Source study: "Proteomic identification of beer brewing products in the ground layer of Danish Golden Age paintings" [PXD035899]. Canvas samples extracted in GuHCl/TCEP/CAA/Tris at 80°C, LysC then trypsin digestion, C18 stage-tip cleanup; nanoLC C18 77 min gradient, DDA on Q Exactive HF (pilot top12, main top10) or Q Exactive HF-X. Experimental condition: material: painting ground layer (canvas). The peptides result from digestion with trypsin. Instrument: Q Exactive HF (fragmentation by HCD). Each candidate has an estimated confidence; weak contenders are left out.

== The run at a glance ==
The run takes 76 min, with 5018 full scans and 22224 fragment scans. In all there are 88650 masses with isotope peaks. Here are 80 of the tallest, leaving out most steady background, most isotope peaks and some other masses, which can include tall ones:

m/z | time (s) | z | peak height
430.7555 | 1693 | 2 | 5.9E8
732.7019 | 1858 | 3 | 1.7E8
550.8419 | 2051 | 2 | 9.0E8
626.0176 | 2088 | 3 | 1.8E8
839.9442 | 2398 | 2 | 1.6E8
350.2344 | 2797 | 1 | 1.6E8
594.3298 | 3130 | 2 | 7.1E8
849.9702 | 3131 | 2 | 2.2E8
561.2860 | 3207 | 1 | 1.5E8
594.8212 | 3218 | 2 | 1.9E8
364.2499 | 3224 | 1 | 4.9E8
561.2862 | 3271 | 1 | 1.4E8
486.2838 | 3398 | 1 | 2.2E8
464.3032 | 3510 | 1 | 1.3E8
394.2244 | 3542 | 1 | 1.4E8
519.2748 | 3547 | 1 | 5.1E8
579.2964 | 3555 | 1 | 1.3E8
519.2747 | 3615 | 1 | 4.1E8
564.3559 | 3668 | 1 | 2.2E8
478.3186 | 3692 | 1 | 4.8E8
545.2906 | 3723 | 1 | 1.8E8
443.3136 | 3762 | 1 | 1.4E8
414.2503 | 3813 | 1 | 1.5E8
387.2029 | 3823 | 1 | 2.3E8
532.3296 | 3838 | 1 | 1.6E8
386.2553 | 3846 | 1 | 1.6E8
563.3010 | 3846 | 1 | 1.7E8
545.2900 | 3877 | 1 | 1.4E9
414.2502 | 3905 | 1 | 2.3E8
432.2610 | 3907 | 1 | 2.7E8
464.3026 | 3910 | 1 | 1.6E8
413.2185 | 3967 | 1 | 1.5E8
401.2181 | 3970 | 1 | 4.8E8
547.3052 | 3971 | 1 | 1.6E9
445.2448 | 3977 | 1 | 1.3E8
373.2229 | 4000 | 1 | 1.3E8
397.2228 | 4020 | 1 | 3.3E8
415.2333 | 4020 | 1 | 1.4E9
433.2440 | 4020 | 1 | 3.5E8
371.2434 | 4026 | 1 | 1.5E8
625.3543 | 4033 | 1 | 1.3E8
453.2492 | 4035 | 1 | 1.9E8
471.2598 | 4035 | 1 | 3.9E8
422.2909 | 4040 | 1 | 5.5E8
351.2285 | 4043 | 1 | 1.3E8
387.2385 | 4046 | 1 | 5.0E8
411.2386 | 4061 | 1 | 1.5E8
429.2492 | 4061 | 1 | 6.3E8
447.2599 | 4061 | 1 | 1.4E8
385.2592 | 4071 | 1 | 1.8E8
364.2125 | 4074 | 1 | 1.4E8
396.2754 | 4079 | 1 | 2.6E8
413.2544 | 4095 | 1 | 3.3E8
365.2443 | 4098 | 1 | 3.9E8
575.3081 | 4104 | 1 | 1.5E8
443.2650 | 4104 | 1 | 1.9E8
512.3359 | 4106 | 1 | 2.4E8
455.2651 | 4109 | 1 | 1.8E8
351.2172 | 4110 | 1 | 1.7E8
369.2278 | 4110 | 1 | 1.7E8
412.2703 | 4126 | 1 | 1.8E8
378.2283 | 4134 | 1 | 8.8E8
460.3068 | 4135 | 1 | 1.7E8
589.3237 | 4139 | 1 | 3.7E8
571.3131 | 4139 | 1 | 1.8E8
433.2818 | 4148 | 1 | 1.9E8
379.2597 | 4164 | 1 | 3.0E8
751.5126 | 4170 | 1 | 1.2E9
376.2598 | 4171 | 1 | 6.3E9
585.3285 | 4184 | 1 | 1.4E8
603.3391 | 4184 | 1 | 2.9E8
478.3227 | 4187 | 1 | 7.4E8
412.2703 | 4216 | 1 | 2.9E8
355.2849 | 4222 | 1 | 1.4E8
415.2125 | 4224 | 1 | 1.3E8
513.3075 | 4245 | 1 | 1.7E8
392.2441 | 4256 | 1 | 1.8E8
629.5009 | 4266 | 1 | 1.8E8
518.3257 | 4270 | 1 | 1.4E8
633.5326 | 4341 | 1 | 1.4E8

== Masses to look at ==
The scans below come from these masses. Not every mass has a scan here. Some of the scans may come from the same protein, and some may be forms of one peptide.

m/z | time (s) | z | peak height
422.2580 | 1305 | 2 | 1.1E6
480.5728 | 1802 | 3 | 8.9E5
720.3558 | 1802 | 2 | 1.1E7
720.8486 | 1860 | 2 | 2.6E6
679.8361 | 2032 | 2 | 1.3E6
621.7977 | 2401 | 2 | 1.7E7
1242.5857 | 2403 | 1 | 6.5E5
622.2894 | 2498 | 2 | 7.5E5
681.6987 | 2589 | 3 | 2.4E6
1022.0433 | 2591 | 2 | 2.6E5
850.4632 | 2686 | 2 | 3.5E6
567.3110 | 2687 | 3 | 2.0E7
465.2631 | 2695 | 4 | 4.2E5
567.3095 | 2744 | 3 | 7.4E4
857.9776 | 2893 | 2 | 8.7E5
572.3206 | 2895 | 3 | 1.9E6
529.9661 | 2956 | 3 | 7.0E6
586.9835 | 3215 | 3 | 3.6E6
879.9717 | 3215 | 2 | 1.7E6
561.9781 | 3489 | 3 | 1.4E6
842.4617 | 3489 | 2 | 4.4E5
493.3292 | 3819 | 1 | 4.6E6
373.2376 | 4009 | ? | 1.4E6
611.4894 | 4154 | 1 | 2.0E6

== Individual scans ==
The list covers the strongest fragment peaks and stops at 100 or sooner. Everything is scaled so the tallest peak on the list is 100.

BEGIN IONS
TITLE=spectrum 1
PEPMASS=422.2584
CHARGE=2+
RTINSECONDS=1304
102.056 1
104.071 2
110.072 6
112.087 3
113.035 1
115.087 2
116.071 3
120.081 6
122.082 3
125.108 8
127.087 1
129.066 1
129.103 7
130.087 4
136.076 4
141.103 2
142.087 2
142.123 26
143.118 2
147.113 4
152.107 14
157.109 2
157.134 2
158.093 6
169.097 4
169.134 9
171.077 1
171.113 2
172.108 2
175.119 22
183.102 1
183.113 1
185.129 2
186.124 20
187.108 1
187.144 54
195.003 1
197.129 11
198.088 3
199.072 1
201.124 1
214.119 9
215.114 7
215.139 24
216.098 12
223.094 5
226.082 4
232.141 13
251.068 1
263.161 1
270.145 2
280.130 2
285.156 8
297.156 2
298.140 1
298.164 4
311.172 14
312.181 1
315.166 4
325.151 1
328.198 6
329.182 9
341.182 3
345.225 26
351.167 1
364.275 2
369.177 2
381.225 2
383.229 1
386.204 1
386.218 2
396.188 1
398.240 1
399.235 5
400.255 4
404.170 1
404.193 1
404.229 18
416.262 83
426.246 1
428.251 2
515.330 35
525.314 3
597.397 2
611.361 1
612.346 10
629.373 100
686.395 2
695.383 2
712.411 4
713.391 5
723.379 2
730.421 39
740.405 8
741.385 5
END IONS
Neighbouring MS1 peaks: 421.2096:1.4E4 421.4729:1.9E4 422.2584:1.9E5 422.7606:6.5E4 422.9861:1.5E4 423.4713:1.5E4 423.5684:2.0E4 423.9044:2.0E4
Match: LTNVALGR
Match probability: 0.99
Fragment assignments: y(1) at 175.119, y(2) at 232.141, y(3) at 345.225, y(4) at 416.262, y(5) at 515.330, y(6) at 629.373, y(7) at 730.421, b(2) at 215.139, b(3) at 329.182, b(4) at 428.251, y(1)-H2O at 157.109, y(1)-NH3 at 158.093, y(2)-NH3 at 215.114, y(3)-NH3 at 328.198, y(4)-NH3 at 399.235, y(6)-NH3 at 612.346, y(7)-H2O at 712.411, y(7)-NH3 at 713.391, b(2)-H2O at 197.129, b(3)-H2O at 311.172, a(2) at 187.144, a(4) at 400.255, internal-VA-CO at 143.118, internal-AL-CO at 157.134, internal-VA at 171.113, internal-AL at 185.129, internal-NV-CO at 186.124, internal-TN-H2O at 198.088, internal-NV at 214.119, internal-TN at 216.098, internal-NVA at 285.156, internal-TNV-H2O at 297.156, internal-TNV at 315.166, internal-TNVA at 386.204, internal-NVAL at 398.240, Imm-R-NH3 at 112.087

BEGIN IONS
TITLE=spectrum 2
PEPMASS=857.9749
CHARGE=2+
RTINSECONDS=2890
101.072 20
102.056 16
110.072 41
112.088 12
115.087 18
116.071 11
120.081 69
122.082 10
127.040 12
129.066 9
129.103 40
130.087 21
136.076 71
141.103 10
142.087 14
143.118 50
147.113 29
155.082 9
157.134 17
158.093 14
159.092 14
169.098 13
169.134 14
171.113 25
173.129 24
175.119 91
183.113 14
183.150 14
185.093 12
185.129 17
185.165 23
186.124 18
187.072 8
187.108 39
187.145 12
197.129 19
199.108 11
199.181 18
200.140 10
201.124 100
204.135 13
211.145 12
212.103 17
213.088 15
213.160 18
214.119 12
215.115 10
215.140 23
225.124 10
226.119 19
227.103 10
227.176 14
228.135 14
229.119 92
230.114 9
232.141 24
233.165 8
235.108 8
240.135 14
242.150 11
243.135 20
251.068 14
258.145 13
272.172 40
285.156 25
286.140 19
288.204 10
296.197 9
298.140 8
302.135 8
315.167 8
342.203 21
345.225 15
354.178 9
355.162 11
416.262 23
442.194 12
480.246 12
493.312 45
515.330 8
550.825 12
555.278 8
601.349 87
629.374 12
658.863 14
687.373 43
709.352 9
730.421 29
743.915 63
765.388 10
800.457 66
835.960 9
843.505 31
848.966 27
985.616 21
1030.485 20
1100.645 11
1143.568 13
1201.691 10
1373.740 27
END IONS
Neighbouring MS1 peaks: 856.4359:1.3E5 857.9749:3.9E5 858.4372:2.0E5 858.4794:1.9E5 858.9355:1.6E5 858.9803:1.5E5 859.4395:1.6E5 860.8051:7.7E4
Relative to scan 1, the neutral mass is about 871.43 Da heavier. Recurring here: scan 1's y(1), y(2), y(3), y(4), y(5), y(6) and y(7).
Match: DLLGDTDK(me)LTNVALGR
Match probability: 0.90
Fragment assignments: y(1) at 175.119, y(2) at 232.141, y(3) at 345.225, y(4) at 416.262, y(5) at 515.330, y(6) at 629.374, y(7) at 730.421, y(8) at 843.505, y(9) at 985.616, y(9)++ at 493.312, y(10) at 1100.645, y(10)++ at 550.825, y(11) at 1201.691, y(11)++ at 601.349, y(12)++ at 658.863, y(13) at 1373.740, y(13)++ at 687.373, y(14)++ at 743.915, y(15)++ at 800.457, b(2) at 229.119, b(3) at 342.203, y(1)-NH3 at 158.093, y(2)-NH3 at 215.115, a(2) at 201.124, parent-H2O++ at 848.966, internal-LG-CO at 143.118, internal-AL-CO at 157.134, internal-LG at 171.113, internal-AL at 185.129, internal-NV-CO at 186.124, internal-LT-CO at 187.145, internal-LT-H2O at 197.129, internal-LL-CO at 199.181, internal-NV at 214.119, internal-LT at 215.140, internal-LL at 227.176, internal-ALG at 242.150, internal-DK(me) at 258.145, internal-NVA at 285.156, internal-LGD at 286.140, internal-TNV at 315.167, Imm-R-NH3 at 112.088

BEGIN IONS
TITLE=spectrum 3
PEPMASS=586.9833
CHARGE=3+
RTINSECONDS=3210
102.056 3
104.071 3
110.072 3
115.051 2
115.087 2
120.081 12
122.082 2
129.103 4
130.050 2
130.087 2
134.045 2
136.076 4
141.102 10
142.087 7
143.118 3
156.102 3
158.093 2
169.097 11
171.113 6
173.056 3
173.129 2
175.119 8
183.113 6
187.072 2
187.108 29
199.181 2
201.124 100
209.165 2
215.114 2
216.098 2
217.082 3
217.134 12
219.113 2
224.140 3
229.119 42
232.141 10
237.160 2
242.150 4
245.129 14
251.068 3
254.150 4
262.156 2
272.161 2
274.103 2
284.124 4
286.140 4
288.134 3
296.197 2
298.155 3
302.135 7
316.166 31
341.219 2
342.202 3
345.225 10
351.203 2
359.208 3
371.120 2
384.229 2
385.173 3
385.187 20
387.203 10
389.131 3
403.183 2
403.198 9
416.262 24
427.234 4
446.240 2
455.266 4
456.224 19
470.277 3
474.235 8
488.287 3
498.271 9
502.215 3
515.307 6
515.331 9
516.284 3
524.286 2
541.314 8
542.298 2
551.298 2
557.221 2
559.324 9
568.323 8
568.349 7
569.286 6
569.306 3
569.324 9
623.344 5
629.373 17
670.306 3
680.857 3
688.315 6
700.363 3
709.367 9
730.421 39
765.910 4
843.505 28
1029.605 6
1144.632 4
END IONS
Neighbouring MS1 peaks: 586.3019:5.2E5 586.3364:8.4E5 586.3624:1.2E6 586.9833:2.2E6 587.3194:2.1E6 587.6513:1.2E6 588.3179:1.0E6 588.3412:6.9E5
Against scan 2, this peptide measures about 43.99 Da heavier. Shared peaks include that scan's y(1), y(2), y(3), y(4), y(5), y(6), y(7) and y(8). Moved by the same mass, divided by the ion's charge: scan 2's y(9) to 1029.605, y(9)++ to 515.307, y(10) to 1144.632, y(11)++ to 623.344, y(12)++ to 680.857.
Match: DLLGDTDK(cm)LTNVALGR
Match probability: 0.75
Fragment assignments: y(1) at 175.119, y(2) at 232.141, y(3) at 345.225, y(4) at 416.262, y(5) at 515.331, y(6) at 629.373, y(7) at 730.421, y(8) at 843.505, y(9) at 1029.605, y(9)++ at 515.307, y(10) at 1144.632, y(11)++ at 623.344, y(12)++ at 680.857, y(13)++ at 709.367, y(14)++ at 765.910, b(2) at 229.119, b(3) at 342.202, y(1)-NH3 at 158.093, y(2)-NH3 at 215.114, y(13)-H2O++ at 700.363, a(2) at 201.124, internal-LG-CO at 143.118, internal-LG at 171.113, internal-GD at 173.056, internal-TN at 216.098, internal-DT at 217.082, internal-ALG at 242.150, internal-GDT at 274.103, internal-LGD at 286.140, internal-DK(cm) at 302.135, internal-VALG at 341.219, internal-TDK(cm)-H2O at 385.173, internal-GDTD at 389.131, internal-TDK(cm) at 403.183

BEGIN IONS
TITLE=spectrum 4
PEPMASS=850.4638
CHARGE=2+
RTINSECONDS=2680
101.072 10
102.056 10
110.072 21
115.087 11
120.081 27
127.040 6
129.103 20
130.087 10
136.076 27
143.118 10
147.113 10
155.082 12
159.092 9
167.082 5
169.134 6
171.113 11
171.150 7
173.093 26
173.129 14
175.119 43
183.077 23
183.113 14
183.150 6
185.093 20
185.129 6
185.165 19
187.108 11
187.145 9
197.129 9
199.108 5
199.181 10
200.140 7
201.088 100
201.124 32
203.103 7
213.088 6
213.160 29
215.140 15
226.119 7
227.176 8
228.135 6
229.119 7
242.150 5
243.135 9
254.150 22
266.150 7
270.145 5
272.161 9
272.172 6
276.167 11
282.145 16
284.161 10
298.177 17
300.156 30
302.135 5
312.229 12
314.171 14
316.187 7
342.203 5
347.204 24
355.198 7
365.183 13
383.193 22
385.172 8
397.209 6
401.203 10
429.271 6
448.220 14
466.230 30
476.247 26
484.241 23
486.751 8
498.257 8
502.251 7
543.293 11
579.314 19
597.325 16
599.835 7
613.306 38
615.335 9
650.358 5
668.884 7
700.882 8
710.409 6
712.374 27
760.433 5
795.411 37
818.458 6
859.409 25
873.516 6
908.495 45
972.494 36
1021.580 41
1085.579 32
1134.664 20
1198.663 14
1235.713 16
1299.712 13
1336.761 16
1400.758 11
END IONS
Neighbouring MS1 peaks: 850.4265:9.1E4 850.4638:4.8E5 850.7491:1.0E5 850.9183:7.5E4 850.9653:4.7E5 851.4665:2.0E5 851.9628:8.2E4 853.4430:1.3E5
Match: EAVTTLLLM(ox)VHEATR
Match probability: 0.99
Fragment assignments: y(1) at 175.119, y(2) at 276.167, y(3) at 347.204, y(4) at 476.247, y(5) at 613.306, y(6) at 712.374, y(7) at 859.409, y(8) at 972.494, y(8)++ at 486.751, y(9) at 1085.579, y(9)++ at 543.293, y(10) at 1198.663, y(10)++ at 599.835, y(11) at 1299.712, y(11)++ at 650.358, y(12) at 1400.758, y(12)++ at 700.882, b(2) at 201.088, b(3) at 300.156, b(4) at 401.203, b(5) at 502.251, b(6) at 615.335, y(7)-CH4SO at 795.411, y(8)-CH4SO at 908.495, y(9)-CH4SO at 1021.580, y(10)-CH4SO at 1134.664, y(11)-CH4SO at 1235.713, y(12)-CH4SO at 1336.761, y(12)-CH4SO++ at 668.884, b(2)-H2O at 183.077, b(3)-H2O at 282.145, b(4)-H2O at 383.193, b(5)-H2O at 484.241, b(6)-H2O at 597.325, b(7)-H2O at 710.409, a(1) at 102.056, a(2) at 173.093, a(3) at 272.161, parent-CH4SO++ at 818.458, internal-AV-CO at 143.118, internal-AV at 171.113, internal-VT-CO at 173.129, internal-VT-H2O at 183.113, internal-TT-H2O at 185.093, internal-TL-CO at 187.145, internal-TL-H2O at 197.129, internal-LL-CO at 199.181, internal-VT at 201.124, internal-TT at 203.103, internal-TL at 215.140, internal-LL at 227.176, internal-TTL-H2O at 298.177, internal-EAT at 302.135, internal-TTL at 316.187, internal-TTLL at 429.271, Imm-H at 110.072

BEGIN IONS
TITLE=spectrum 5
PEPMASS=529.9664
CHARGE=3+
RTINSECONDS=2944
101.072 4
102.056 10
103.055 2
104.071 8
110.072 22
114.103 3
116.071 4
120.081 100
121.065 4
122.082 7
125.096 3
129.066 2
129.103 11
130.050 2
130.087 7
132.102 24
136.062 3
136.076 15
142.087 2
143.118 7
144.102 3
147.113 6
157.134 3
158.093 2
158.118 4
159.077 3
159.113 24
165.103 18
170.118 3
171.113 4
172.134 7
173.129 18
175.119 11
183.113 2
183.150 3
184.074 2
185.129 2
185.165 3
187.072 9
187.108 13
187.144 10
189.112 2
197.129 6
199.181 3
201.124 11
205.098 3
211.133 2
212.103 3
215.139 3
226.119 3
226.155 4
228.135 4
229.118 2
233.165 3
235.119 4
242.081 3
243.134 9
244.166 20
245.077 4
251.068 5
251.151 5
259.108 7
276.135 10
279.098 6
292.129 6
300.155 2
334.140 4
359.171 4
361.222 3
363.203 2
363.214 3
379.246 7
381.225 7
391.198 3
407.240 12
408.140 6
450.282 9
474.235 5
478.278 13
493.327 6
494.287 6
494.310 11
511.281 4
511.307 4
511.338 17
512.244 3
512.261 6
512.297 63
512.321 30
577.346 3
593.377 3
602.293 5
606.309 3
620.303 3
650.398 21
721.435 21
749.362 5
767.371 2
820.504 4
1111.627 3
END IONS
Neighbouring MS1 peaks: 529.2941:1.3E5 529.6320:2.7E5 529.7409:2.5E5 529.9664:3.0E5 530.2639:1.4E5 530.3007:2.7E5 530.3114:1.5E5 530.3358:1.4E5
Match: FQTVSGFVAGVLHPK at M+1
Match probability: 0.99
Fragment assignments: y(1) at 147.113, y(2) at 244.166, y(3) at 381.225, y(4) at 494.310, y(5) at 593.377, y(6) at 650.398, y(7) at 721.435, y(7)++ at 361.222, y(8) at 820.504, y(11) at 1111.627, b(2) at 276.135, b(6) at 620.303, b(7) at 767.371, y(1)-H2O at 129.103, y(1)-NH3 at 130.087, y(2)-H2O at 226.155, y(3)-H2O at 363.214, b(2)-NH3 at 259.108, b(3)-H2O at 359.171, b(6)-H2O at 602.293, b(7)-H2O at 749.362, internal-VAG at 228.135, internal-SGF at 292.129, internal-VSGF at 391.198, internal-GVLH at 407.240, Imm-Q at 101.072, Imm-H at 110.072, Imm-F at 120.081

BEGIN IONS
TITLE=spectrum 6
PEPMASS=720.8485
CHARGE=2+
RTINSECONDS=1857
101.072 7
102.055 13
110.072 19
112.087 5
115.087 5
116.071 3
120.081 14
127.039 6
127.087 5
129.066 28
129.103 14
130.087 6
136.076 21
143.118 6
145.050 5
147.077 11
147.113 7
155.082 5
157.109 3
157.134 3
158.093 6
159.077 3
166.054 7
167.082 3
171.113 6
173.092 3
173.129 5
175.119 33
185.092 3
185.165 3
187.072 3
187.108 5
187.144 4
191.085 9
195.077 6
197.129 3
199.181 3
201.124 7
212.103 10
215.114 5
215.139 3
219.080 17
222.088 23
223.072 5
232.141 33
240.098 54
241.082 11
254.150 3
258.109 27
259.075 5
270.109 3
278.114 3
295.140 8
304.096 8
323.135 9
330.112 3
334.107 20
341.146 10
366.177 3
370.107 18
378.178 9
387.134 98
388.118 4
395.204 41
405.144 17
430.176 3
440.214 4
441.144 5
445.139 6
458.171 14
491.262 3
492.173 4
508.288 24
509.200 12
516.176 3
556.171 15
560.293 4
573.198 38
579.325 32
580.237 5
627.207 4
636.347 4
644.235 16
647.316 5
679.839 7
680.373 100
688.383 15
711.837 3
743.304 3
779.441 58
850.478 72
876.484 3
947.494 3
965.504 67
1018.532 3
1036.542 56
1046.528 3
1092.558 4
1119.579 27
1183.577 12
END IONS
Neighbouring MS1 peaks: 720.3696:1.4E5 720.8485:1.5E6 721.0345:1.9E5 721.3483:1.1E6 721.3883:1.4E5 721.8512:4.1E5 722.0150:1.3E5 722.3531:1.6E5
Match: Q(deam)QM(ox)ADAVTALYGR
Match probability: 0.95
Fragment assignments: y(1) at 175.119, y(2) at 232.141, y(3) at 395.204, y(4) at 508.288, y(5) at 579.325, y(6) at 680.373, y(7) at 779.441, y(8) at 850.478, y(9) at 965.504, y(10) at 1036.542, y(11) at 1183.577, b(2) at 258.109, b(3) at 405.144, y(1)-H2O at 157.109, y(1)-NH3 at 158.093, y(2)-NH3 at 215.114, y(3)-NH3 at 378.178, y(4)-NH3 at 491.262, y(9)-H2O at 947.494, y(10)-H2O at 1018.532, y(11)-CH4SO at 1119.579, y(12)-H2O++ at 647.316, b(2)-H2O at 240.098, b(2)-NH3 at 241.082, b(3)-CH4SO at 341.146, b(3)-H2O at 387.134, b(3)-NH3 at 388.118, b(4)-H2O at 458.171, b(5)-H2O at 573.198, b(6)-H2O at 644.235, b(7)-H2O at 743.304, a(1) at 102.055, parent-H2O++ at 711.837, internal-AV-CO at 143.118, internal-TA-H2O at 155.082, internal-AD-CO at 159.077, internal-AV at 171.113, internal-TA at 173.092, internal-VT-CO at 173.129, internal-AD at 187.072, internal-M(ox)A-CO at 191.085, internal-VT at 201.124, internal-M(ox)A at 219.080, internal-M(ox)AD at 334.107, Imm-Q at 101.072, Imm-R-NH3 at 112.087, Imm-Y at 136.076

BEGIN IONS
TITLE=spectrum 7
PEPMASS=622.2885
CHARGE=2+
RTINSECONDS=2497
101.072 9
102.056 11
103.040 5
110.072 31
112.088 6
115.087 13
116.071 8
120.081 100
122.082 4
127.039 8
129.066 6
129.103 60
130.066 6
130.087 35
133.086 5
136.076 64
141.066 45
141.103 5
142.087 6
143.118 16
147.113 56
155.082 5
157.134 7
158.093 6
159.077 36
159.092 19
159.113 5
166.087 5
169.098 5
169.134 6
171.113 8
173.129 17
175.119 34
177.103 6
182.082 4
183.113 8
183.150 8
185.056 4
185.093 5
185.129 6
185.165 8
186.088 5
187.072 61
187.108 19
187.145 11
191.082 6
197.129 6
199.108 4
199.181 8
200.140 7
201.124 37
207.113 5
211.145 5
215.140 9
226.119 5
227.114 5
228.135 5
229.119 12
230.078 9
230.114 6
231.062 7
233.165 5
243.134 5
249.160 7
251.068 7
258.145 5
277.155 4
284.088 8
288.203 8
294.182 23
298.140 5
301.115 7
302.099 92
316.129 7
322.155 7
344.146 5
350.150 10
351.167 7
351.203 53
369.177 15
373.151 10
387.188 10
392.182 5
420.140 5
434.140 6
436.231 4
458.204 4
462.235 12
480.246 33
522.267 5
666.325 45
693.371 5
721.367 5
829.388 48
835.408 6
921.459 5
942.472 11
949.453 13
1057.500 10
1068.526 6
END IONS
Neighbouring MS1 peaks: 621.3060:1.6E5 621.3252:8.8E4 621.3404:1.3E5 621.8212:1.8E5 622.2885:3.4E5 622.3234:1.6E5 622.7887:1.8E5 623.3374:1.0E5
Match: ADN(deam)LYWEGFK
Match probability: 0.99
Fragment assignments: y(1) at 147.113, y(2) at 294.182, y(3) at 351.203, y(4) at 480.246, y(5) at 666.325, y(6) at 829.388, y(7) at 942.472, y(8) at 1057.500, b(2) at 187.072, b(3) at 302.099, y(1)-H2O at 129.103, y(1)-NH3 at 130.087, y(2)-NH3 at 277.155, y(4)-H2O at 462.235, b(3)-H2O at 284.088, a(2) at 159.077, internal-N(deam)L-CO at 201.124, internal-N(deam)L at 229.119, internal-DN(deam) at 231.062, internal-WE at 316.129, internal-YW-CO at 322.155, internal-DN(deam)L at 344.146, internal-YW at 350.150, internal-WEG at 373.151, internal-N(deam)LY at 392.182, Imm-E at 102.056, Imm-F at 120.081, Imm-Y at 136.076, Imm-W at 159.092

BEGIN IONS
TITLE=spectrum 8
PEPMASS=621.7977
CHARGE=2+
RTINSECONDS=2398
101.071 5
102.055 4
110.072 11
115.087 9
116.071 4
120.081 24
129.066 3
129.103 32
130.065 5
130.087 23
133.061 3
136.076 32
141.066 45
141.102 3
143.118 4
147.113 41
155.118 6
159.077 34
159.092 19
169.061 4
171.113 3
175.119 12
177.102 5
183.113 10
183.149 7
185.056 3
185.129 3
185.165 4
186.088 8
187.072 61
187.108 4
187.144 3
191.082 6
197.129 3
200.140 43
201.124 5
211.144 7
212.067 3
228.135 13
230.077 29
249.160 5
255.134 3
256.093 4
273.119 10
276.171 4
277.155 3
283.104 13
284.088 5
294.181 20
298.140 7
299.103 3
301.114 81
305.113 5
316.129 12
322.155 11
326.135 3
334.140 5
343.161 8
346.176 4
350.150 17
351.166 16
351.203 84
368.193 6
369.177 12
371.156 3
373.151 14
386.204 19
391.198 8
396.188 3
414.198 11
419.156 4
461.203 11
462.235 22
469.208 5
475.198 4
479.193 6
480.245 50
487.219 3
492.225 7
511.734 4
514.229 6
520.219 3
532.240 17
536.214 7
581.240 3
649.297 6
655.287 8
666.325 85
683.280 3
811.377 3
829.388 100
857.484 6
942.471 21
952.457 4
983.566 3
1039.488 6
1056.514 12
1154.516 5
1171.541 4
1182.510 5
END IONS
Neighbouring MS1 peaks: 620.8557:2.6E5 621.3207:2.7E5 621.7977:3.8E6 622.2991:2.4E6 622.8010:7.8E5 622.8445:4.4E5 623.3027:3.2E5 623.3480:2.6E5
Against scan 7, the neutral mass is about 0.98 Da lighter. Recurring here: scan 7's b(2), y(1), y(2), y(3), y(4), y(5), y(6) and y(7). Shifted by that mass: scan 7's b(3) to 301.114, y(8) to 1056.514.
Match: ADNLYWEGFK
Match probability: 0.99
Fragment assignments: y(1) at 147.113, y(2) at 294.181, y(3) at 351.203, y(4) at 480.245, y(5) at 666.325, y(6) at 829.388, y(7) at 942.471, y(8) at 1056.514, y(9) at 1171.541, b(2) at 187.072, b(3) at 301.114, b(4) at 414.198, y(1)-H2O at 129.103, y(1)-NH3 at 130.087, y(2)-H2O at 276.171, y(2)-NH3 at 277.155, y(4)-H2O at 462.235, y(5)-NH3 at 649.297, y(6)-H2O at 811.377, y(8)-NH3 at 1039.488, y(9)-NH3 at 1154.516, b(2)-H2O at 169.061, b(3)-H2O at 283.104, b(3)-NH3 at 284.088, b(4)-H2O at 396.188, a(2) at 159.077, a(3) at 273.119, a(4) at 386.204, internal-NL-CO at 200.140, internal-NL at 228.135, internal-DN at 230.077, internal-WE at 316.129, internal-YW-CO at 322.155, internal-EGF at 334.140, internal-DNL at 343.161, internal-YW at 350.150, internal-WEG at 373.151, internal-NLY at 391.198, internal-YWE at 479.193, internal-WEGF at 520.219, internal-YWEG at 536.214, Imm-E at 102.055, Imm-F at 120.081, Imm-Y at 136.076, Imm-W at 159.092

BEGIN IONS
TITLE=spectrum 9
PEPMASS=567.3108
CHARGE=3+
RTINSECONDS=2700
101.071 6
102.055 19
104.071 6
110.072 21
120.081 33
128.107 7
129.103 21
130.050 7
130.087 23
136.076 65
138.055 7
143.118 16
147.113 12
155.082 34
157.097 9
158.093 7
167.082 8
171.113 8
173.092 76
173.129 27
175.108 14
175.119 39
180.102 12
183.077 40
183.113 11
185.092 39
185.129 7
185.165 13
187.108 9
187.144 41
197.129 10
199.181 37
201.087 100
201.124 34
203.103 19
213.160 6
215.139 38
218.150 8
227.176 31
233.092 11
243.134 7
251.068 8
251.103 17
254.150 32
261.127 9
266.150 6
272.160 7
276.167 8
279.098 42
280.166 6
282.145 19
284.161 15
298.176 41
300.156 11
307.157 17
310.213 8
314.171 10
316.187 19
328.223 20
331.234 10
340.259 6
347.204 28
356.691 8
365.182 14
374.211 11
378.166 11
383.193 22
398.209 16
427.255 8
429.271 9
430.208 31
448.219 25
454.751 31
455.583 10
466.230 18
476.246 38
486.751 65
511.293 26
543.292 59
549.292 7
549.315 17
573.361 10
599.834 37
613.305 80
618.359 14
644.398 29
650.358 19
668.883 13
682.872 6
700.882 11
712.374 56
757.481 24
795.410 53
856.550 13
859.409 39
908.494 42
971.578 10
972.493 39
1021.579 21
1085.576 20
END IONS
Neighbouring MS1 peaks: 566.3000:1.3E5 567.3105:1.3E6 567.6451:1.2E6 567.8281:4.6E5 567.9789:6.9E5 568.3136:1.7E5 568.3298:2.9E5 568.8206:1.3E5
Same neutral mass as scan 4, in a different charge state and at about the same time. The peaks in common include that scan's y(7), y(8), y(8)++, y(9), y(9)++, y(10)++, y(11)++ and y(12)++.
Match: EAVTTLLLM(ox)VHEATR
Match probability: 0.99
Fragment assignments: y(1) at 175.119, y(2) at 276.167, y(3) at 347.204, y(4) at 476.246, y(5) at 613.305, y(5)++ at 307.157, y(6) at 712.374, y(6)++ at 356.691, y(7) at 859.409, y(7)++ at 430.208, y(8) at 972.493, y(8)++ at 486.751, y(9) at 1085.576, y(9)++ at 543.292, y(10)++ at 599.834, y(11)++ at 650.358, y(12)++ at 700.882, b(2) at 201.087, b(3) at 300.156, y(1)-NH3 at 158.093, y(7)-CH4SO at 795.410, y(7)-CH4SO++ at 398.209, y(8)-CH4SO at 908.494, y(8)-CH4SO++ at 454.751, y(9)-CH4SO at 1021.579, y(9)-CH4SO++ at 511.293, y(11)-CH4SO++ at 618.359, y(12)-CH4SO++ at 668.883, b(2)-H2O at 183.077, b(3)-H2O at 282.145, b(4)-H2O at 383.193, a(1) at 102.055, a(2) at 173.092, a(3) at 272.160, internal-AV-CO at 143.118, internal-AV at 171.113, internal-VT-CO at 173.129, internal-TT-CO at 175.108, internal-VT-H2O at 183.113, internal-TT-H2O at 185.092, internal-TL-CO at 187.144, internal-TL-H2O at 197.129, internal-LL-CO at 199.181, internal-VT at 201.124, internal-TT at 203.103, internal-TL at 215.139, internal-LL at 227.176, internal-LM(ox) at 261.127, internal-TTL-H2O at 298.176, internal-TLL-H2O at 310.213, internal-TTL at 316.187, internal-TLL at 328.223, internal-LLL at 340.259, internal-LLM(ox) at 374.211, internal-TTLL at 429.271, Imm-H at 110.072
Probably co-isolated: YDVLALELAK, charge 2, m/z 567.83; its peaks: y(1) at 147.113, y(2) at 218.150, b(2) at 279.098, y(3) at 331.234, b(3) at 378.166, y(5) at 573.361, y(6) at 644.398, y(7) at 757.481, y(8) at 856.550, y(9) at 971.578

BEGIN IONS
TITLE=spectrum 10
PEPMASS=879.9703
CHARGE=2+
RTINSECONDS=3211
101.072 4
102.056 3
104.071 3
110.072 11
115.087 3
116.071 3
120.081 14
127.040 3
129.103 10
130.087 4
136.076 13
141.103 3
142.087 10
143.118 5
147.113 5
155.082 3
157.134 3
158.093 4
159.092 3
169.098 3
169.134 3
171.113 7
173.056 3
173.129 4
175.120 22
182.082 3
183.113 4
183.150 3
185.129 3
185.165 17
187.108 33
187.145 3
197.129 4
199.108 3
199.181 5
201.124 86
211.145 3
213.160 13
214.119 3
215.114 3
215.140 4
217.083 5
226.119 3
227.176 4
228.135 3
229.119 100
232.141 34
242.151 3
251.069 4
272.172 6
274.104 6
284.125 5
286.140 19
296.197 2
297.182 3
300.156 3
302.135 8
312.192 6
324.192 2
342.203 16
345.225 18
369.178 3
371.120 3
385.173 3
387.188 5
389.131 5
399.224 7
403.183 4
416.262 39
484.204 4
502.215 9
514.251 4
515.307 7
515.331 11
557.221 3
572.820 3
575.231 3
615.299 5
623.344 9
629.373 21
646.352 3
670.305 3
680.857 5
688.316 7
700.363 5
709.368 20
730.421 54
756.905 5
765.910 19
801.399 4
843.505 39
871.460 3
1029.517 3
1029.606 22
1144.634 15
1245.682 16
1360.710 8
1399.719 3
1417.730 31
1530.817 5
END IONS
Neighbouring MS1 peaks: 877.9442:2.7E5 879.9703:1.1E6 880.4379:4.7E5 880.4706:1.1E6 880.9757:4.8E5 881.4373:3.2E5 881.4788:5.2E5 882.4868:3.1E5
Relative to scan 2, this peptide measures about 43.99 Da heavier. The peaks in common include scan 2's y(1), y(2), y(3), y(4), y(5), y(6), y(7) and y(8). Shifted by that mass, divided by the ion's charge: that scan's y(9) to 1029.606, y(9)++ to 515.307, y(10) to 1144.634, y(10)++ to 572.820, y(11) to 1245.682.
Match: DLLGDTDK(cm)LTNVALGR
Match probability: 0.75
Fragment assignments: y(1) at 175.120, y(2) at 232.141, y(3) at 345.225, y(4) at 416.262, y(5) at 515.331, y(6) at 629.373, y(7) at 730.421, y(8) at 843.505, y(9) at 1029.606, y(9)++ at 515.307, y(10) at 1144.634, y(10)++ at 572.820, y(11) at 1245.682, y(11)++ at 623.344, y(12) at 1360.710, y(12)++ at 680.857, y(13) at 1417.730, y(13)++ at 709.368, y(14) at 1530.817, y(14)++ at 765.910, b(2) at 229.119, b(3) at 342.203, b(4) at 399.224, b(5) at 514.251, b(6) at 615.299, b(9) at 1029.517, y(1)-NH3 at 158.093, y(2)-NH3 at 215.114, y(13)-H2O at 1399.719, y(13)-H2O++ at 700.363, y(14)-H2O++ at 756.905, b(3)-H2O at 324.192, a(2) at 201.124, parent-NH3++ at 871.460, internal-LG-CO at 143.118, internal-AL-CO at 157.134, internal-LG at 171.113, internal-GD at 173.056, internal-AL at 185.129, internal-LT-CO at 187.145, internal-LT-H2O at 197.129, internal-LL-CO at 199.181, internal-NV at 214.119, internal-LT at 215.140, internal-DT at 217.083, internal-LL at 227.176, internal-ALG at 242.151, internal-GDT at 274.104, internal-LGD at 286.140, internal-DK(cm) at 302.135, internal-TDK(cm)-H2O at 385.173, internal-LGDT at 387.188, internal-GDTD at 389.131, internal-TDK(cm) at 403.183

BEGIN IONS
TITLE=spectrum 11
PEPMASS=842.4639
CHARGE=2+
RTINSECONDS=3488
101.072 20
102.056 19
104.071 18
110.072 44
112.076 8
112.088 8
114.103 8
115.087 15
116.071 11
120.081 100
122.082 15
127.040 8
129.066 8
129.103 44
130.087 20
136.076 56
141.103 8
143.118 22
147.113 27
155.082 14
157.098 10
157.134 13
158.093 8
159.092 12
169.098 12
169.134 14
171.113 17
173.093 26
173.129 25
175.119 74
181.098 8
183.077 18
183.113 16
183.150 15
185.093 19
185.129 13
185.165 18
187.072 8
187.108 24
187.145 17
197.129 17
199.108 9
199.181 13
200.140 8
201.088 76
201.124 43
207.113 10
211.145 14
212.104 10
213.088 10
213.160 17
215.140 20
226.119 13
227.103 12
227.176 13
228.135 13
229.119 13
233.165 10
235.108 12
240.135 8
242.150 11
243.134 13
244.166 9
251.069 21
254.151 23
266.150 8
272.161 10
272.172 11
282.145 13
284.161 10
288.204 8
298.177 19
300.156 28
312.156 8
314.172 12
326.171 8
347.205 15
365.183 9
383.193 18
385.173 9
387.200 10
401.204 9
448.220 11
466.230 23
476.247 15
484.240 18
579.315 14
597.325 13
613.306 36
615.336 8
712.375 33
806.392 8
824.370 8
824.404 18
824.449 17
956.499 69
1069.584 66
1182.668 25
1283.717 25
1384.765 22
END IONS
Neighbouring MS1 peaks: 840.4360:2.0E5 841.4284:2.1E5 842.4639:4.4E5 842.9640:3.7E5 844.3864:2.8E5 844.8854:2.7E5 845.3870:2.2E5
Relative to scan 9, this peptide measures about 16.00 Da lighter. The peaks in common include scan 9's b(2), b(3), y(1), y(3), y(4), y(5) and y(6). Moved by the same mass: scan 9's y(8) to 956.499, y(9) to 1069.584.
Match: EAVTTLLLMVHEATR
Match probability: 0.99
Fragment assignments: y(1) at 175.119, y(3) at 347.205, y(4) at 476.247, y(5) at 613.306, y(6) at 712.375, y(8) at 956.499, y(9) at 1069.584, y(10) at 1182.668, y(11) at 1283.717, y(12) at 1384.765, b(2) at 201.088, b(3) at 300.156, b(4) at 401.204, b(6) at 615.336, y(1)-NH3 at 158.093, b(2)-H2O at 183.077, b(3)-H2O at 282.145, b(4)-H2O at 383.193, b(5)-H2O at 484.240, b(6)-H2O at 597.325, a(1) at 102.056, a(2) at 173.093, a(3) at 272.161, Imm-H at 110.072, Imm-R-NH3 at 112.088

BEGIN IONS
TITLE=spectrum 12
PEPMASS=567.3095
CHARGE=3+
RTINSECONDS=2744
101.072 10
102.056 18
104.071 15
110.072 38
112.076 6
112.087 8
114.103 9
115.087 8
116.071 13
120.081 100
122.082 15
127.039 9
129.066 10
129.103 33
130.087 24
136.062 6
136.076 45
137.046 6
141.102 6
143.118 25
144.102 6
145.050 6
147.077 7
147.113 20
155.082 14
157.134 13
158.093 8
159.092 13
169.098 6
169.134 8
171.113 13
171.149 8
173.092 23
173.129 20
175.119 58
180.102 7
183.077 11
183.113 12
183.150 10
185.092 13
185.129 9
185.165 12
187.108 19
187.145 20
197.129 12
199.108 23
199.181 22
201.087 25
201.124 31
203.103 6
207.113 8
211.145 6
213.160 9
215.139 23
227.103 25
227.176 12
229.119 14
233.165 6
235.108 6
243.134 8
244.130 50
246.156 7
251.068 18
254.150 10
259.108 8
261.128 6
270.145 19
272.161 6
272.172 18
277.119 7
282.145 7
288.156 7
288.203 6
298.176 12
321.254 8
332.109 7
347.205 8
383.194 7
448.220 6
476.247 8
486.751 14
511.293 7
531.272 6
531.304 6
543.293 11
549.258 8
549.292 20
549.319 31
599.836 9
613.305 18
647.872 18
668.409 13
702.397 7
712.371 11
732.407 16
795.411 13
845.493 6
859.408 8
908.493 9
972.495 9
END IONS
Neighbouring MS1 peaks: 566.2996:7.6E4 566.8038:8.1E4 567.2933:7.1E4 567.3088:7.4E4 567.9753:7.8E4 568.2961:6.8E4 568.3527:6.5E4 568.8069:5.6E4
Same precursor as scan 9. The peaks in common include scan 9's y(4), y(5), y(6), y(7), y(8), y(8)++, y(9)++ and y(10)++.
Match: EAVTTLLLM(ox)VHEATR
Match probability: 0.99
Fragment assignments: y(1) at 175.119, y(3) at 347.205, y(4) at 476.247, y(5) at 613.305, y(6) at 712.371, y(7) at 859.408, y(8) at 972.495, y(8)++ at 486.751, y(9)++ at 543.293, y(10)++ at 599.836, b(2) at 201.087, y(1)-NH3 at 158.093, y(7)-CH4SO at 795.411, y(8)-CH4SO at 908.493, y(9)-CH4SO++ at 511.293, b(2)-H2O at 183.077, b(3)-H2O at 282.145, b(4)-H2O at 383.194, a(1) at 102.056, a(2) at 173.092, a(3) at 272.161, Imm-H at 110.072, Imm-R-NH3 at 112.087

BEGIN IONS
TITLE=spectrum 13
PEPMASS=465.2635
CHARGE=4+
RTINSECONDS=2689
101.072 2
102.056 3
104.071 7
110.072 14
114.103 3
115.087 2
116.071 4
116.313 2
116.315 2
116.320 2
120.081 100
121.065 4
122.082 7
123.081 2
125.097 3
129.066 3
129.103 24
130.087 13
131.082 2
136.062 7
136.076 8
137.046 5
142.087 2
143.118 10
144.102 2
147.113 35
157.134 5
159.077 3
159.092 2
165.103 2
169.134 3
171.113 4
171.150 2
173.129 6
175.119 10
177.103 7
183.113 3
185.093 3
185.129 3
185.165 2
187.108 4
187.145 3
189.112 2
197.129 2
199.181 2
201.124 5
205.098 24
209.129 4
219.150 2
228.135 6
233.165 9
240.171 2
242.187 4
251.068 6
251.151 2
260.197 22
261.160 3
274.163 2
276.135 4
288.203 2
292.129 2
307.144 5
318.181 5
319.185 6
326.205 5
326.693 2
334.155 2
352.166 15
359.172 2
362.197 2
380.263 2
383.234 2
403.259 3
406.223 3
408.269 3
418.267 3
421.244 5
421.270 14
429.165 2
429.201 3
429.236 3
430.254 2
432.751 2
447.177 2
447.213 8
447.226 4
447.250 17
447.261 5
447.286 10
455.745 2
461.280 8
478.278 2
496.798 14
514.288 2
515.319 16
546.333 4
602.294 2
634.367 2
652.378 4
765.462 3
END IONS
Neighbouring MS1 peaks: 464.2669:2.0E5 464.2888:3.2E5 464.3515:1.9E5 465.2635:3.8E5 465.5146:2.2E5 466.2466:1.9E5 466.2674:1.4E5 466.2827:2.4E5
Match: FQTVSGFVAGVLHPK(me)EK
Match probability: 0.80
Could also be: FQTVSGFVAGVLHPKE(me)K (0.10)
The site of the modification is ambiguous.
Fragment assignments (best match): y(1) at 147.113, y(3) at 418.267, y(4) at 515.319, y(5) at 652.378, y(5)++ at 326.693, y(6) at 765.462, y(6)++ at 383.234, y(8)++ at 461.280, y(9)++ at 496.798, y(10)++ at 546.333, b(2) at 276.135, y(1)-H2O at 129.103, y(1)-NH3 at 130.087, y(3)-NH3++ at 201.124, y(5)-H2O at 634.367, y(5)-NH3++ at 318.181, b(3)-H2O at 359.172, b(6)-H2O at 602.294, internal-VAG at 228.135, internal-SGF at 292.129, Imm-Q at 101.072, Imm-E at 102.056, Imm-H at 110.072, Imm-F at 120.081

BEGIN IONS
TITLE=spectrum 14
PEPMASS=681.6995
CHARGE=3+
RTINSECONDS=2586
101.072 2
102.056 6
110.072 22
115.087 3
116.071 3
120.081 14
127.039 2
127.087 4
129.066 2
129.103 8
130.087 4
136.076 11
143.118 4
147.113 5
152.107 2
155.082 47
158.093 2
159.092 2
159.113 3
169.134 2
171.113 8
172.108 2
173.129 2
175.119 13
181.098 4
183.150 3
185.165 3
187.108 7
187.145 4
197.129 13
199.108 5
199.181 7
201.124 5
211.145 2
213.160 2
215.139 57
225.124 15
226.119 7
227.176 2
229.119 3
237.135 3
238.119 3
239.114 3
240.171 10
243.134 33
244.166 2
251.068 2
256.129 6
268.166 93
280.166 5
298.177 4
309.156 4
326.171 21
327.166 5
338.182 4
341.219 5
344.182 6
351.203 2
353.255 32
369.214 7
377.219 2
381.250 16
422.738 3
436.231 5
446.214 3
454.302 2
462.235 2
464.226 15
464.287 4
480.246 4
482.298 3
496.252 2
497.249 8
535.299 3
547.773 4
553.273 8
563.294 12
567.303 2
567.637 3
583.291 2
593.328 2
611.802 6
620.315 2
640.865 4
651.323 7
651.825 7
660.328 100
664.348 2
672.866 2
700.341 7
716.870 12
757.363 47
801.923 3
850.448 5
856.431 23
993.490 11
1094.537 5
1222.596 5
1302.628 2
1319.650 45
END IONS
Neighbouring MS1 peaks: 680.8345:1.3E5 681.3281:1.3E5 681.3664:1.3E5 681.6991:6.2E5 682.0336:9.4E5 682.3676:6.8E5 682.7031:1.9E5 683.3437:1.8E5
Match: ELTPGLIPGATHVGFGGTYR
Match probability: 0.99
Fragment assignments: y(1) at 175.119, y(2) at 338.182, y(4) at 496.252, y(5) at 553.273, y(6) at 700.341, y(7) at 757.363, y(8) at 856.431, y(9) at 993.490, y(9)++ at 497.249, y(10) at 1094.537, y(10)++ at 547.773, y(11)++ at 583.291, y(12) at 1222.596, y(12)++ at 611.802, y(13) at 1319.650, y(13)++ at 660.328, y(14)++ at 716.870, y(16)++ at 801.923, y(17)++ at 850.448, y(17)+++ at 567.303, b(2) at 243.134, b(3) at 344.182, y(1)-NH3 at 158.093, y(13)-NH3 at 1302.628, y(13)-H2O++ at 651.323, b(2)-H2O at 225.124, b(3)-H2O at 326.171, b(5)-H2O at 480.246, b(6)-H2O at 593.328, a(1) at 102.056, a(2) at 215.139, internal-GA-CO at 101.072, internal-PG-CO at 127.087, internal-GA at 129.066, internal-GL-CO at 143.118, internal-PG at 155.082, internal-GL at 171.113, internal-TP-H2O at 181.098, internal-IP-CO at 183.150, internal-TP at 199.108, internal-LI-CO at 199.181, internal-IP at 211.145, internal-PGA at 226.119, internal-LI at 227.176, internal-HV at 237.135, internal-TPG-H2O at 238.119, internal-TH at 239.114, internal-TPG at 256.129, internal-PGL at 268.166, internal-PGAT at 327.166, internal-LTPG at 369.214, internal-PGLI at 381.250, internal-PGATH at 464.226, internal-PGATHV at 563.294, Imm-H at 110.072, Imm-F at 120.081, Imm-Y at 136.076, y(17)+++ 13C at 567.637, y(13)-H2O++ 13C at 651.825

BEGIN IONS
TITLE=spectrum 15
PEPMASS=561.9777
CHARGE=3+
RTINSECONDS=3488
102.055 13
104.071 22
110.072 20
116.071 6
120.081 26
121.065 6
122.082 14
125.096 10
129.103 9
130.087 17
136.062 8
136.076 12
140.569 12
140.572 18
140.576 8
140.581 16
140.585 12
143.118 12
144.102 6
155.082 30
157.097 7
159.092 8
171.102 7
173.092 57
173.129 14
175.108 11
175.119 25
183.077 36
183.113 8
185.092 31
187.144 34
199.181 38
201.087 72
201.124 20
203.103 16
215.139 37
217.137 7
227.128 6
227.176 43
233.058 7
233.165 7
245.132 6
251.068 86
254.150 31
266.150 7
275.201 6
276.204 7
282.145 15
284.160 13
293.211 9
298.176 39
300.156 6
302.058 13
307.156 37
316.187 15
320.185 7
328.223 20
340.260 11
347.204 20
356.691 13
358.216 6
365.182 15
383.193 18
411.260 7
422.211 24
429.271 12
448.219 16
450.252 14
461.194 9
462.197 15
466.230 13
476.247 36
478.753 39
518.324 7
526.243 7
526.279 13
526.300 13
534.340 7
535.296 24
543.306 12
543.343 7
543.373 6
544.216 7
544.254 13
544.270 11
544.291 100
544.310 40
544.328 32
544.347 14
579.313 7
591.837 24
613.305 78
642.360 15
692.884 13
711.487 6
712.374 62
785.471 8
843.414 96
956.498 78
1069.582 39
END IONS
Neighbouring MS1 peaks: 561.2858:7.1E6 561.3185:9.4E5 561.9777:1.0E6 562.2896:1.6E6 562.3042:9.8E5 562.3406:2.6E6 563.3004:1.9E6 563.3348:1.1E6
The same neutral mass as scan 11, at another charge and at about the same time. The peaks in common include scan 11's b(3), y(1), y(3), y(4), y(5), y(6), y(8) and y(9).
Match: EAVTTLLLMVHEATR
Match probability: 0.99
Fragment assignments: y(1) at 175.119, y(3) at 347.204, y(4) at 476.247, y(5) at 613.305, y(5)++ at 307.156, y(6) at 712.374, y(6)++ at 356.691, y(7) at 843.414, y(7)++ at 422.211, y(8) at 956.498, y(8)++ at 478.753, y(9) at 1069.582, y(9)++ at 535.296, y(10)++ at 591.837, y(11)++ at 642.360, y(12)++ at 692.884, b(2) at 201.087, b(3) at 300.156, b(2)-H2O at 183.077, b(3)-H2O at 282.145, b(4)-H2O at 383.193, a(1) at 102.055, a(2) at 173.092, internal-VT-CO at 173.129, internal-TT-CO at 175.108, internal-VT-H2O at 183.113, internal-TT-H2O at 185.092, internal-TL-CO at 187.144, internal-LL-CO at 199.181, internal-VT at 201.124, internal-TT at 203.103, internal-TL at 215.139, internal-LM-CO at 217.137, internal-LL at 227.176, internal-LM at 245.132, internal-TTL-H2O at 298.176, internal-TTL at 316.187, internal-TLL at 328.223, internal-LLL at 340.260, internal-LLM at 358.216, internal-TTLL at 429.271, Imm-H at 110.072

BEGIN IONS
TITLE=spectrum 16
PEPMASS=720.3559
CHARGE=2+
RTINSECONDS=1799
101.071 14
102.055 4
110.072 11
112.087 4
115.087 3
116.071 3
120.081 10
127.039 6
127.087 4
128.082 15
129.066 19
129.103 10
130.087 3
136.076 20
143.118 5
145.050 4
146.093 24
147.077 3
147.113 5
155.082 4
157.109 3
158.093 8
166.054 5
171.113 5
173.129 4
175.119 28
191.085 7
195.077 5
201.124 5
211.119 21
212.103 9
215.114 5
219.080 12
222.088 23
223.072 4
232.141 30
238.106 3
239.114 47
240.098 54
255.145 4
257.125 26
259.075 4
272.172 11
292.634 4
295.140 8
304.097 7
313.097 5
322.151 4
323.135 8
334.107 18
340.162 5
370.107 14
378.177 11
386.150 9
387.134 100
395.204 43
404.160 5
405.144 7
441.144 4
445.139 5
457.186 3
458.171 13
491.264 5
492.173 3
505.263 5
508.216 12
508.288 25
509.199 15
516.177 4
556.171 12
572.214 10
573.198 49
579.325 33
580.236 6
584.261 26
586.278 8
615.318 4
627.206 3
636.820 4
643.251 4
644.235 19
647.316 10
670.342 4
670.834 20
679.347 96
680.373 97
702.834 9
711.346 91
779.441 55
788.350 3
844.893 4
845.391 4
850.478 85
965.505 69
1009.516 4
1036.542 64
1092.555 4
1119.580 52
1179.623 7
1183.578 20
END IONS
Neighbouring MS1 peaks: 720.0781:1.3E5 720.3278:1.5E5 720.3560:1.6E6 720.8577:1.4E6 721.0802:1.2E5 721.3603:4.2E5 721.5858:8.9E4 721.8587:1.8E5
Relative to scan 6, the neutral mass is about 0.99 Da lighter. Shared peaks include scan 6's y(4), y(5), y(6), y(7), y(8), y(9), y(10) and y(11). Moved by the same mass: that scan's b(2) to 257.125, b(3) to 404.160.
Match: QQM(ox)ADAVTALYGR
Match probability: 0.99
Fragment assignments: y(1) at 175.119, y(2) at 232.141, y(3) at 395.204, y(4) at 508.288, y(5) at 579.325, y(6) at 680.373, y(7) at 779.441, y(8) at 850.478, y(9) at 965.505, y(10) at 1036.542, y(11) at 1183.578, b(2) at 257.125, b(3) at 404.160, y(1)-H2O at 157.109, y(1)-NH3 at 158.093, y(2)-NH3 at 215.114, y(3)-NH3 at 378.177, y(4)-NH3 at 491.264, y(11)-CH4SO at 1119.580, y(12)-H2O++ at 647.316, b(2)-H2O at 239.114, b(2)-NH3 at 240.098, b(3)-CH4SO at 340.162, b(3)-H2O at 386.150, b(3)-NH3 at 387.134, b(4)-H2O at 457.186, b(4)-NH3 at 458.171, b(5)-H2O at 572.214, b(5)-NH3 at 573.198, b(6)-H2O at 643.251, b(6)-NH3 at 644.235, a(1) at 101.071, parent-H2O++ at 711.346, internal-AV-CO at 143.118, internal-AV at 171.113, internal-VT-CO at 173.129, internal-M(ox)A-CO at 191.085, internal-VT at 201.124, internal-M(ox)A at 219.080, internal-M(ox)AD at 334.107, internal-M(ox)ADA at 405.144, Imm-R-NH3 at 112.087, Imm-Y at 136.076

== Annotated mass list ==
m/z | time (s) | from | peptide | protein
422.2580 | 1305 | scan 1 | LTNVALGR | rRNA N-glycosylase (A0A3B6LWE2) (or a close relative)
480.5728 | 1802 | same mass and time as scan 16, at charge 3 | QQM(ox)ADAVTALYGR | rRNA N-glycosylase (A0A3B6LWE2)
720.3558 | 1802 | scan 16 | QQM(ox)ADAVTALYGR | rRNA N-glycosylase (A0A3B6LWE2)
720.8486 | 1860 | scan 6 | Q(deam)QM(ox)ADAVTALYGR | rRNA N-glycosylase (A0A3B6LWE2)
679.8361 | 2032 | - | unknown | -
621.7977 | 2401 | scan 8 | ADNLYWEGFK | rRNA N-glycosylase (A0A3B6LWE2)
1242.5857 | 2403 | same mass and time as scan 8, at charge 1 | ADNLYWEGFK | rRNA N-glycosylase (A0A3B6LWE2)
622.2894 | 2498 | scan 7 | ADN(deam)LYWEGFK | rRNA N-glycosylase (A0A3B6LWE2)
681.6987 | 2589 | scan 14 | ELTPGLIPGATHVGFGGTYR | rRNA N-glycosylase (A0A3B6LWE2)
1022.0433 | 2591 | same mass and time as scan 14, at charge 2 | ELTPGLIPGATHVGFGGTYR | rRNA N-glycosylase (A0A3B6LWE2)
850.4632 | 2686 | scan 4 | EAVTTLLLM(ox)VHEATR | rRNA N-glycosylase (A0A3B6LWE2)
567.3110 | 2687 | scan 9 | EAVTTLLLM(ox)VHEATR | rRNA N-glycosylase (A0A3B6LWE2)
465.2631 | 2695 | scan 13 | FQTVSGFVAGVLHPK(me)EK (site uncertain) | rRNA N-glycosylase (A0A3B6LWE2)
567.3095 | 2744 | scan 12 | EAVTTLLLM(ox)VHEATR | rRNA N-glycosylase (A0A3B6LWE2)
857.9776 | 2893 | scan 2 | DLLGDTDK(me)LTNVALGR | rRNA N-glycosylase (A0A3B6LWE2) (or a close relative)
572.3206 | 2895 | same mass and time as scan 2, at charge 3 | DLLGDTDK(me)LTNVALGR | rRNA N-glycosylase (A0A3B6LWE2) (or a close relative)
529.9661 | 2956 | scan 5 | FQTVSGFVAGVLHPK at M+1 | rRNA N-glycosylase (A0A3B6LWE2)
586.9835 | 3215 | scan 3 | DLLGDTDK(cm)LTNVALGR (uncertain) | rRNA N-glycosylase (A0A3B6LWE2) (or a close relative), if the peptide is right
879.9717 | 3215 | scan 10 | DLLGDTDK(cm)LTNVALGR (uncertain) | rRNA N-glycosylase (A0A3B6LWE2) (or a close relative), if the peptide is right
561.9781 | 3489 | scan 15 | EAVTTLLLMVHEATR | rRNA N-glycosylase (A0A3B6LWE2)
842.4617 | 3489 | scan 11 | EAVTTLLLMVHEATR | rRNA N-glycosylase (A0A3B6LWE2)
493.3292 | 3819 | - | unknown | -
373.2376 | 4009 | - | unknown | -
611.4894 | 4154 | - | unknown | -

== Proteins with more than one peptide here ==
- Scans 1, 2, 4, 5, 6, 7, 8, 9, 11, 12, 13, 14, 15 and 16: 8 peptides of rRNA N-glycosylase (A0A3B6LWE2, Triticum aestivum). These scans cover residues 83-92, 100-148 and 164-195 of its 279 residues. 2 of the peptides could also come from a close relative. Scans 3 and 10 may belong here too.